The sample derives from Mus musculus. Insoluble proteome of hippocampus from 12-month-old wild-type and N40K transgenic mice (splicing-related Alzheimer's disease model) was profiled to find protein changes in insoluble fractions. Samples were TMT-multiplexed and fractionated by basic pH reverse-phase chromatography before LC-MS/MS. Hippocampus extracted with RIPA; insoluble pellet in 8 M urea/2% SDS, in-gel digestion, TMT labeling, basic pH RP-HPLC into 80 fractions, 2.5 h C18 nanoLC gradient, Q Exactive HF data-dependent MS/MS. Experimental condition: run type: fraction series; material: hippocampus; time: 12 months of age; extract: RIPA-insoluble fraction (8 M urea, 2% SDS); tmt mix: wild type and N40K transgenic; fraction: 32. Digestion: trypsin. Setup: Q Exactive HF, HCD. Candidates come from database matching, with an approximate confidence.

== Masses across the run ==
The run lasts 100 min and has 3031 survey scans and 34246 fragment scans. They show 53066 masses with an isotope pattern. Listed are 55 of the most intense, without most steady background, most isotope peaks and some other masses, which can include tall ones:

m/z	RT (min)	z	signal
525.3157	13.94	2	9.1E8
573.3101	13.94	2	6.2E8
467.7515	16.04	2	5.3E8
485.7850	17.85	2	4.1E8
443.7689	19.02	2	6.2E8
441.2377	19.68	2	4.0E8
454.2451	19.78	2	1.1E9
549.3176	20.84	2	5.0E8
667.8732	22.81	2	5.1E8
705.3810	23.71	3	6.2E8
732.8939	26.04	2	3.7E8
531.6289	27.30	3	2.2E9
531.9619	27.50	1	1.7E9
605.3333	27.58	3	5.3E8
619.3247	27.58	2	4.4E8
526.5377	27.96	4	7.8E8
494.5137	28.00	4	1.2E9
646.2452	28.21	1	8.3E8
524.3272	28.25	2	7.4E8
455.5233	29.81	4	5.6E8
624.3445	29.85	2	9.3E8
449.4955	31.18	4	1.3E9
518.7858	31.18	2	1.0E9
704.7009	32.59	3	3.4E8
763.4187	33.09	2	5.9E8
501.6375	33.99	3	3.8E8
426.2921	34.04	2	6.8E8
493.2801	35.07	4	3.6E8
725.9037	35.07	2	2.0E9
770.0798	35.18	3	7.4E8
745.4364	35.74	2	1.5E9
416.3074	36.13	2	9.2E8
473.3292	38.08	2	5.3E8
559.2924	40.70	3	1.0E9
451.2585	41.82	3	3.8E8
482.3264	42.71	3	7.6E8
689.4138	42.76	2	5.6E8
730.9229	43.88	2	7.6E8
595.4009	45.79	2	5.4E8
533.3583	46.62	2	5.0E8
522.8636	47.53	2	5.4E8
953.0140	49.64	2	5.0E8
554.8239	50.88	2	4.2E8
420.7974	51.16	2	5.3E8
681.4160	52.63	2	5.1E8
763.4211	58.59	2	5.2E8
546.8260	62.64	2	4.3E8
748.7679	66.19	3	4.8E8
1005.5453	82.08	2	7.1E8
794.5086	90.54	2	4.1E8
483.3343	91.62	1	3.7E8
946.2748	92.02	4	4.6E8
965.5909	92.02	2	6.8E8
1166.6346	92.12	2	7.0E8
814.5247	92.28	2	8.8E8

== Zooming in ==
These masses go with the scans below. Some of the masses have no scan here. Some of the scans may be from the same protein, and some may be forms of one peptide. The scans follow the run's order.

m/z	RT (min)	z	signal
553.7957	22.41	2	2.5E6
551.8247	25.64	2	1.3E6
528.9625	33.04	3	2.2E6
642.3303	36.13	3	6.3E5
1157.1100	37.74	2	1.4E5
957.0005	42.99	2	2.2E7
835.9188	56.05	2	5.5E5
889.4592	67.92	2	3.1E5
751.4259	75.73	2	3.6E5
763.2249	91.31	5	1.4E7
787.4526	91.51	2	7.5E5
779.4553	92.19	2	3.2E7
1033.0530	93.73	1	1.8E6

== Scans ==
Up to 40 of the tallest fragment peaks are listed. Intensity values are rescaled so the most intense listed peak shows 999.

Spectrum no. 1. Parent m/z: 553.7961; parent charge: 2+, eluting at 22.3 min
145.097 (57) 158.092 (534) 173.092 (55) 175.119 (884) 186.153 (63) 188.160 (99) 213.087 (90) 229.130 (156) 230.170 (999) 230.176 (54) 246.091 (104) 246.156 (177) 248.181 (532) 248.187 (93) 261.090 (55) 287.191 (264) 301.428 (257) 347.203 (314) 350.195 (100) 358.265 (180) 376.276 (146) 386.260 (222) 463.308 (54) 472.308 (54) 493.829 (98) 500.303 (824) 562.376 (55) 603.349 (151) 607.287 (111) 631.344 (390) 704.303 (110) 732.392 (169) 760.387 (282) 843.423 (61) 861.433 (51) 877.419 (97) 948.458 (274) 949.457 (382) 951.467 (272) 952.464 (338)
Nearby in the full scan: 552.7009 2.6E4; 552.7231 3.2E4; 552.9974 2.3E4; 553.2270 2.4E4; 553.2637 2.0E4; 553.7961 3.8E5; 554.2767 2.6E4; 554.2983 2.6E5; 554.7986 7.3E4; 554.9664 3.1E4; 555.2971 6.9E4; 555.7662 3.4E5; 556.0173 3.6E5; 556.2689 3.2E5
Peptide candidates:
1. (tmt)-GVNMETAR (very high, 99%)
Protein: V-type proton ATPase subunit B, brain isoform (Atp6v1b2, P62814) (or a close relative)
Annotation: 175.119 is y(1), 246.156 is y(2), 347.203 is y(3), 607.287 is y(5), 287.191 is b(1), 386.260 is b(2), 500.303 is b(3), 631.344 is b(4), 760.387 is b(5), 861.433 is b(6), 158.092 is y(1)-NH3, 229.130 is y(2)-NH3, 704.303 is y(6)-NH3, 843.423 is b(6)-H2O, 358.265 is a(2), 472.308 is a(3), 603.349 is a(4), 732.392 is a(5), 145.097 is internal TA-CO, 173.092 is internal TA, 246.091 is internal NM, 261.090 is internal ME, 230.170 is intact tag

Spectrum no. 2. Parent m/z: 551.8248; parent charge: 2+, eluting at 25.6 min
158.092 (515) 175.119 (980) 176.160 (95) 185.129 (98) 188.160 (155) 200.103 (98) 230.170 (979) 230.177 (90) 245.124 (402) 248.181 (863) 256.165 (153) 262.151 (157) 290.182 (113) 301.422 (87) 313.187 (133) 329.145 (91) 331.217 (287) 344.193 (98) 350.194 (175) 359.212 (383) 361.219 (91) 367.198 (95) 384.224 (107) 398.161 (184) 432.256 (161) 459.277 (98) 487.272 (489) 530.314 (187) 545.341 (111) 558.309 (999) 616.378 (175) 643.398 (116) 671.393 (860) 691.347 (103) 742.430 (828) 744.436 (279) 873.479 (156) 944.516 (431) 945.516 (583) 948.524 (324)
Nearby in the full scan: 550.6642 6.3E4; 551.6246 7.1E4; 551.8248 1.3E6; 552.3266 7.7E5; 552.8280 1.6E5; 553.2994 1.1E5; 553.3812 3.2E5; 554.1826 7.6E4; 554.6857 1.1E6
Peptide candidates:
1. (tmt)-EQALAVSR (very high, 99%)
Protein: V-type proton ATPase subunit B, brain isoform (Atp6v1b2, P62814)
Annotation: 175.119 is y(1), 262.151 is y(2), 361.219 is y(3), 432.256 is y(4), 545.341 is y(5), 616.378 is y(6), 744.436 is y(7), 359.212 is b(1), 487.272 is b(2), 558.309 is b(3), 671.393 is b(4), 742.430 is b(5), 158.092 is y(1)-NH3, 245.124 is y(2)-NH3, 344.193 is y(3)-NH3, 331.217 is a(1), 459.277 is a(2), 530.314 is a(3), 643.398 is a(4), 185.129 is internal AL, 200.103 is internal QA, 256.165 is internal ALA, 313.187 is internal QAL, 384.224 is internal QALA, 230.170 is intact tag

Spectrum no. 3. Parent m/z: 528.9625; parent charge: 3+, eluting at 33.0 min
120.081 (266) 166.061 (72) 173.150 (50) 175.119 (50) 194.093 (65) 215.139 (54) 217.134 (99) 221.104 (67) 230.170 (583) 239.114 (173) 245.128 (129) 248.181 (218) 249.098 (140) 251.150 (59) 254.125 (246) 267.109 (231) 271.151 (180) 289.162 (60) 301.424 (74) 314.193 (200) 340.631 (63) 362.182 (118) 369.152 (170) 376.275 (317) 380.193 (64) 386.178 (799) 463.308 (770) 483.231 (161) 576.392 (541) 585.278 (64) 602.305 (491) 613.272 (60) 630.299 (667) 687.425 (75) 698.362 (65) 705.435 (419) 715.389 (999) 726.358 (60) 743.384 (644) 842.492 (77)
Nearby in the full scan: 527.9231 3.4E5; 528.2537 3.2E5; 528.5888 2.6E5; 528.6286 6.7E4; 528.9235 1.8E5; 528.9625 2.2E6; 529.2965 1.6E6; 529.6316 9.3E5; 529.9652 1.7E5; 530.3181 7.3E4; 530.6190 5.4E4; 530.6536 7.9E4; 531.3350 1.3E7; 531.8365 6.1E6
Peptide candidates:
1. NRDPFIHEISK(tmt) (very high, 99%)
Protein: G-protein coupled receptor-associated sorting protein 1 (Gprasp1, Q5U4C1)
Annotation: 376.275 is y(1), 463.308 is y(2), 576.392 is y(3), 705.435 is y(4), 842.492 is y(5), 271.151 is b(2), 386.178 is b(3), 483.231 is b(4), 630.299 is b(5), 743.384 is b(6), 687.425 is y(4)-H2O, 254.125 is b(2)-NH3, 369.152 is b(3)-NH3, 613.272 is b(5)-NH3, 726.358 is b(6)-NH3, 602.305 is a(5), 715.389 is a(6), 217.134 is internal PF-CO, 239.114 is internal HE-CO, 245.128 is internal PF, 249.098 is internal HE-H2O, 251.150 is internal IH, 267.109 is internal HE, 362.182 is internal IHE-H2O, 380.193 is internal IHE, 120.081 is imm. F, 230.170 is intact tag

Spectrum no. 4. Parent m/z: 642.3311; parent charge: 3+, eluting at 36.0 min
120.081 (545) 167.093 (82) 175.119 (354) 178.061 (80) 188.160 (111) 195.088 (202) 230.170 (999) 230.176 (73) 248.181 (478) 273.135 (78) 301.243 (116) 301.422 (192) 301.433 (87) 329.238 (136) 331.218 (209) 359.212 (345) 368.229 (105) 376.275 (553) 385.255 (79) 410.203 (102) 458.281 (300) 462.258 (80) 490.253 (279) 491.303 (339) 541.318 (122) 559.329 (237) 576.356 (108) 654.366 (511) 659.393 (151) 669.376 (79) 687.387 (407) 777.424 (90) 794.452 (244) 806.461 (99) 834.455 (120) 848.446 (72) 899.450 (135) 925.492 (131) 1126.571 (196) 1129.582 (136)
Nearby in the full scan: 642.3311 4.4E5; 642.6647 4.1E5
Peptide candidates:
1. (tmt)-VETQFQN(deam)GHYDK(tmt) (high, 90%)
2. (tmt)-VETQFQ(deam)NGHYDK(tmt) (very low, 5%)
Too few site-determining ions to place the modification firmly.
Protein: Acetyl-CoA carboxylase 1 (Acaca, Q5SWU9)
Annotation under the best match: 376.275 is y(1), 491.303 is y(2), 654.366 is y(3), 848.446 is y(5), 329.238 is b(1), 458.281 is b(2), 559.329 is b(3), 687.387 is b(4), 834.455 is b(5), 541.318 is b(3)-H2O, 669.376 is b(4)-H2O, 301.243 is a(1), 659.393 is a(4), 806.461 is a(5), 167.093 is internal GH-CO, 195.088 is internal GH, 120.081 is imm. F, 230.170 is intact tag

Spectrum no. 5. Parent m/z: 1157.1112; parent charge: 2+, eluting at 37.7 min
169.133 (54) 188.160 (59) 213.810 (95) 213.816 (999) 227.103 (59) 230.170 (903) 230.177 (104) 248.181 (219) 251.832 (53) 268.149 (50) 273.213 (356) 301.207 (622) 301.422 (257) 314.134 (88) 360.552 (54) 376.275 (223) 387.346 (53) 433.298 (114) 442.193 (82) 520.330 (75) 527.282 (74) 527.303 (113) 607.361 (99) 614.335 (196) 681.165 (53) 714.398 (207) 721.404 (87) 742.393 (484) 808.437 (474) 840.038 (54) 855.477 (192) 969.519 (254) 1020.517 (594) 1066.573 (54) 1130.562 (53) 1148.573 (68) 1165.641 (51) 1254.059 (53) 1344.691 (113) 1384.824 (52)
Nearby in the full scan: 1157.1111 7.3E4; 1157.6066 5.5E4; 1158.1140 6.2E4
Peptide candidates:
1. (tmt)-APESQINPVQPDSNSSGK(tmt) (very high, 99%)
Protein: Low-density lipoprotein receptor-related protein 11 (Lrp11, Q8CB67)
Annotation: 376.275 is y(1), 433.298 is y(2), 520.330 is y(3), 607.361 is y(4), 721.404 is y(5), 808.437 is y(6), 1020.517 is y(8), 1148.573 is y(9), 1344.691 is y(11), 301.207 is b(1), 527.303 is b(3), 614.335 is b(4), 742.393 is b(5), 855.477 is b(6), 969.519 is b(7), 1066.573 is b(8), 1165.641 is b(9), 1130.562 is y(9)-H2O, 273.213 is a(1), 714.398 is a(5), 227.103 is internal PE, 314.134 is internal PES, 442.193 is internal PESQ, 230.170 is intact tag

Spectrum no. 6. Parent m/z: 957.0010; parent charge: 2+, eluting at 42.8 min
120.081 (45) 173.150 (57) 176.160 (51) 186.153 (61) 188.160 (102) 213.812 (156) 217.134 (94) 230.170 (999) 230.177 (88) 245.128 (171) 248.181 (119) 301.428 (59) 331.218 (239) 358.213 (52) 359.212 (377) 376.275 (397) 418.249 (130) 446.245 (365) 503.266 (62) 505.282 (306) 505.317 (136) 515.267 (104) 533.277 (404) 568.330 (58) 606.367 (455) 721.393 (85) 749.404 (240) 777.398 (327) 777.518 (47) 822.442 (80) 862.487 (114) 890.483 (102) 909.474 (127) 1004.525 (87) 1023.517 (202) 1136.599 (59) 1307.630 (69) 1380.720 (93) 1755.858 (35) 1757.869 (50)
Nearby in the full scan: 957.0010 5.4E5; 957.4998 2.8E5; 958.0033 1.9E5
Peptide candidates:
1. (tmt)-ESSPFINSTDTEK(tmt) (very high, 99%)
Protein: Solute carrier family 12 member 5 (Slc12a5, Q91V14)
Annotation: 376.275 is y(1), 505.317 is y(2), 606.367 is y(3), 721.393 is y(4), 822.442 is y(5), 909.474 is y(6), 1023.517 is y(7), 1136.599 is y(8), 1380.720 is y(10), 359.212 is b(1), 446.245 is b(2), 533.277 is b(3), 777.398 is b(5), 890.483 is b(6), 1004.525 is b(7), 1307.630 is b(10), 515.267 is b(3)-H2O, 331.218 is a(1), 418.249 is a(2), 505.282 is a(3), 749.404 is a(5), 862.487 is a(6), 217.134 is internal PF-CO, 245.128 is internal PF, 358.213 is internal PFI, 120.081 is imm. F, 230.170 is intact tag

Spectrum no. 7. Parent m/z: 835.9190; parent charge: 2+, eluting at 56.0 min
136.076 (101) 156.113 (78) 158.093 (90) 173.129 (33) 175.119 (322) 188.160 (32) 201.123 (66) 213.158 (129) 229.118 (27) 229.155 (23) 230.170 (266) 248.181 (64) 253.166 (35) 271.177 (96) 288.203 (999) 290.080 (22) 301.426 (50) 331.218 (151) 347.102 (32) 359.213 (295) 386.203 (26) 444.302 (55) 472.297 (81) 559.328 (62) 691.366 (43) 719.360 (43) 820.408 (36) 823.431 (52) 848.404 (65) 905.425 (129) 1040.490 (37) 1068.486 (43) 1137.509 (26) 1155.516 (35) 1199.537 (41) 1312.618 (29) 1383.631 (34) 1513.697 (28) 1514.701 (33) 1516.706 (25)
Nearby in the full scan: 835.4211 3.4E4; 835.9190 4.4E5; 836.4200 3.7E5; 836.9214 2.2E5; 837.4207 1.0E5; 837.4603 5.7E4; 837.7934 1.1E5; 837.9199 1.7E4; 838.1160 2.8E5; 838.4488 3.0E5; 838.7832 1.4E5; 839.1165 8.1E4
Peptide candidates:
1. (tmt)-ELSC(cam)EGYSIDLR (very high, 99%)
Protein: Adhesion G protein-coupled receptor L2 (Adgrl2, Q8JZZ7)
Annotation: 175.119 is y(1), 288.203 is y(2), 823.431 is y(7), 1199.537 is y(10), 1312.618 is y(11), 359.213 is b(1), 472.297 is b(2), 559.328 is b(3), 719.360 is b(4), 848.404 is b(5), 905.425 is b(6), 1068.486 is b(7), 1155.516 is b(8), 1383.631 is b(10), 158.093 is y(1)-NH3, 271.177 is y(2)-NH3, 386.203 is y(3)-NH3, 1137.509 is b(8)-H2O, 331.218 is a(1), 444.302 is a(2), 691.366 is a(4), 820.408 is a(5), 1040.490 is a(7), 173.129 is internal LS-CO, 201.123 is internal LS, 229.118 is internal ID, 290.080 is internal C(cam)E, 347.102 is internal C(cam)EG, 136.076 is imm. Y, 230.170 is intact tag

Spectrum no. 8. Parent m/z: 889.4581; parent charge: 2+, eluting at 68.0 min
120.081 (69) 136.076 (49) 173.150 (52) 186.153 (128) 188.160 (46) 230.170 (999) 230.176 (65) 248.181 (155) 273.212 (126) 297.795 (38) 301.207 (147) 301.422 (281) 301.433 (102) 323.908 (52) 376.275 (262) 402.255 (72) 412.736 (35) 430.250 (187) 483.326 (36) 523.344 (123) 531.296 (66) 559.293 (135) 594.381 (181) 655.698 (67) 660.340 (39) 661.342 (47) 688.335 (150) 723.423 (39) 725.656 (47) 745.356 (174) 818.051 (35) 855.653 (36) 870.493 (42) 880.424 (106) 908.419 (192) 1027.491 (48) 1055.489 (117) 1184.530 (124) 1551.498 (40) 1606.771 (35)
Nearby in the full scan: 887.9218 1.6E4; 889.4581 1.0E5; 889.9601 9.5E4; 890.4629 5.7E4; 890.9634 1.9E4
Peptide candidates:
1. (tmt)-AEEEGYFEAFK(tmt) (very high, 99%)
Protein: Hsp90 co-chaperone Cdc37-like 1 (Cdc37l1, Q9CZP7)
Annotation: 376.275 is y(1), 523.344 is y(2), 594.381 is y(3), 723.423 is y(4), 870.493 is y(5), 301.207 is b(1), 430.250 is b(2), 559.293 is b(3), 688.335 is b(4), 745.356 is b(5), 908.419 is b(6), 1055.489 is b(7), 1184.530 is b(8), 273.212 is a(1), 402.255 is a(2), 531.296 is a(3), 660.340 is a(4), 880.424 is a(6), 1027.491 is a(7), 120.081 is imm. F, 136.076 is imm. Y, 230.170 is intact tag

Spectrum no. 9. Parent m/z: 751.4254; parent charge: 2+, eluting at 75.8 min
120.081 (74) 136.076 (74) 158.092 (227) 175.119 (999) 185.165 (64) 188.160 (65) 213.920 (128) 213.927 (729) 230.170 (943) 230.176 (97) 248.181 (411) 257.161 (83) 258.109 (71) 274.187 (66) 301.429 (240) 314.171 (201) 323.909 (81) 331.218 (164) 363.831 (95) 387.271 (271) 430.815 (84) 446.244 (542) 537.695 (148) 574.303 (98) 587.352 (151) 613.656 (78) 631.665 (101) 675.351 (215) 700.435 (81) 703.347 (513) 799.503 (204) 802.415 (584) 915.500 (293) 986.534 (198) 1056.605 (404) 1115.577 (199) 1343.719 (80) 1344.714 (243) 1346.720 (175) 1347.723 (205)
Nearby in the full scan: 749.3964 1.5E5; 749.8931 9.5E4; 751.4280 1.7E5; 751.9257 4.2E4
Peptide candidates:
1. (tmt)-TDQEVLAELVR (very high, 99%)
Protein: Growth hormone-regulated TBC protein 1 (Grtp1, Q9D3N8)
Annotation: 175.119 is y(1), 274.187 is y(2), 387.271 is y(3), 587.352 is y(5), 700.435 is y(6), 799.503 is y(7), 1056.605 is y(9), 331.218 is b(1), 446.244 is b(2), 574.303 is b(3), 703.347 is b(4), 802.415 is b(5), 915.500 is b(6), 986.534 is b(7), 1115.577 is b(8), 158.092 is y(1)-NH3, 257.161 is y(2)-NH3, 675.351 is a(4), 258.109 is internal QE, 314.171 is internal LAE, 230.170 is intact tag

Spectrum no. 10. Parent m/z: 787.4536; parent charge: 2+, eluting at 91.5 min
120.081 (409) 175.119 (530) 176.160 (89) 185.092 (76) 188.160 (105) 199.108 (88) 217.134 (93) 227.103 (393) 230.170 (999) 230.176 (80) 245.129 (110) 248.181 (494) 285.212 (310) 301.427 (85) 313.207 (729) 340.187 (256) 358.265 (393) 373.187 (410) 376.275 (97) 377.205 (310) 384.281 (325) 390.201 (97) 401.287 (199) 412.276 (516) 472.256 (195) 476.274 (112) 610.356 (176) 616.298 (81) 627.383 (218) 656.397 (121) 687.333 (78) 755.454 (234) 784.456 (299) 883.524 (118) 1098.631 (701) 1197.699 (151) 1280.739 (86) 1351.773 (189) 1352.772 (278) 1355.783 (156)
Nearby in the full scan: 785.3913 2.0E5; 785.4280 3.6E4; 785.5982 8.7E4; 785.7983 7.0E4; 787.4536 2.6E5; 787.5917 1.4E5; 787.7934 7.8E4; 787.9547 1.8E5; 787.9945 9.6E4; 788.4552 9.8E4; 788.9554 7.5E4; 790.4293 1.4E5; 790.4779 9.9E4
Peptide candidates:
1. (tmt)-M(ox)VPFQVPEILR (very high, 99%)
Protein: ATP-dependent RNA helicase DHX30 (Dhx30, Q99PU8)
Annotation: 175.119 is y(1), 401.287 is y(3), 627.383 is y(5), 1098.631 is y(9), 1197.699 is y(10), 377.205 is b(1), 476.274 is b(2), 610.356 is y(5)-NH3, 412.276 is b(2)-CH4SO, 656.397 is b(4)-CH4SO, 784.456 is b(5)-CH4SO, 883.524 is b(6)-CH4SO, 755.454 is p-CH4SO(2+), 340.187 is internal PEI, 373.187 is internal PFQ, 472.256 is internal VPFQ, 120.081 is imm. F, 230.170 is intact tag

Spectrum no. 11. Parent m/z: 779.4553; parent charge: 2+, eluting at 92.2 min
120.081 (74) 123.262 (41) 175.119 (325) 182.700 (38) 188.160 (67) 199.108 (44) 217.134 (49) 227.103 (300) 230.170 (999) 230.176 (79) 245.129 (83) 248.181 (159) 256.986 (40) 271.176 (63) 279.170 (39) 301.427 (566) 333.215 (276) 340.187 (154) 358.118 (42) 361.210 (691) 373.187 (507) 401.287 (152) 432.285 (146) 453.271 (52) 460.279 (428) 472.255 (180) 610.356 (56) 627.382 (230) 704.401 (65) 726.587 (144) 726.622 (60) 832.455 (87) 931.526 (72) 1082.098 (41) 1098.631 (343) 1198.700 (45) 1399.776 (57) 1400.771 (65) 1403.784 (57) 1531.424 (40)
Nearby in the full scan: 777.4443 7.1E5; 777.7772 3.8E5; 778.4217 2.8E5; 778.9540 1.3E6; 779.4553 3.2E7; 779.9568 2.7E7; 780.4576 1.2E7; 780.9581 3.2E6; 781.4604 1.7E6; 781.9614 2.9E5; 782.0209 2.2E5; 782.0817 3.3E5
Compared with scan 10, this peptide measures about 16.00 Da lighter. Recurring here: that scan's y(1), y(3), y(5) and y(9). Moved by the same mass: scan 10's b(1) to 361.210, b(2) to 460.279.
Peptide candidates:
1. (tmt)-MVPFQVPEILR (very high, 99%)
Protein: ATP-dependent RNA helicase DHX30 (Dhx30, Q99PU8)
Annotation: 175.119 is y(1), 401.287 is y(3), 627.382 is y(5), 1098.631 is y(9), 361.210 is b(1), 460.279 is b(2), 704.401 is b(4), 832.455 is b(5), 931.526 is b(6), 271.176 is y(2)-NH3, 610.356 is y(5)-NH3, 333.215 is a(1), 432.285 is a(2), 199.108 is internal PE-CO, 217.134 is internal PF-CO, 227.103 is internal PE, 245.129 is internal PF, 340.187 is internal PEI, 373.187 is internal PFQ, 453.271 is internal PEIL, 472.255 is internal VPFQ, 120.081 is imm. F, 230.170 is intact tag

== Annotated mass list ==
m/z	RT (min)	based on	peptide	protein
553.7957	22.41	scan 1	(tmt)-GVNMETAR	Atp6v1b2 (or a close relative)
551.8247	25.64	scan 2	(tmt)-EQALAVSR	Atp6v1b2
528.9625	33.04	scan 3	NRDPFIHEISK(tmt)	Gprasp1
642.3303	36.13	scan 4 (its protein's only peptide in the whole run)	(tmt)-VETQFQN(deam)GHYDK(tmt) (site uncertain)	Acaca (rests on one peptide)
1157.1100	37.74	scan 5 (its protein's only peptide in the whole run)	(tmt)-APESQINPVQPDSNSSGK(tmt)	Lrp11 (rests on one peptide)
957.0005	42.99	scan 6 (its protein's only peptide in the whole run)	(tmt)-ESSPFINSTDTEK(tmt)	Slc12a5 (rests on one peptide)
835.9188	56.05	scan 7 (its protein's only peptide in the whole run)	(tmt)-ELSC(cam)EGYSIDLR	Adgrl2 (rests on one peptide)
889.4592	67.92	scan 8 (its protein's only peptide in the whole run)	(tmt)-AEEEGYFEAFK(tmt)	Cdc37l1 (rests on one peptide)
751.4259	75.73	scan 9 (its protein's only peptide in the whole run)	(tmt)-TDQEVLAELVR	Grtp1 (rests on one peptide)
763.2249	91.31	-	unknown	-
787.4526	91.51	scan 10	(tmt)-M(ox)VPFQVPEILR	Dhx30
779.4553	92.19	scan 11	(tmt)-MVPFQVPEILR	Dhx30
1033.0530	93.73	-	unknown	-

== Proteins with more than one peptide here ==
- Scans 1 and 2: 2 peptides of V-type proton ATPase subunit B, brain isoform (Atp6v1b2, P62814). These scans cover residues 30-37 and 235-242 of its 511 residues. 1 of the peptides could also come from a close relative.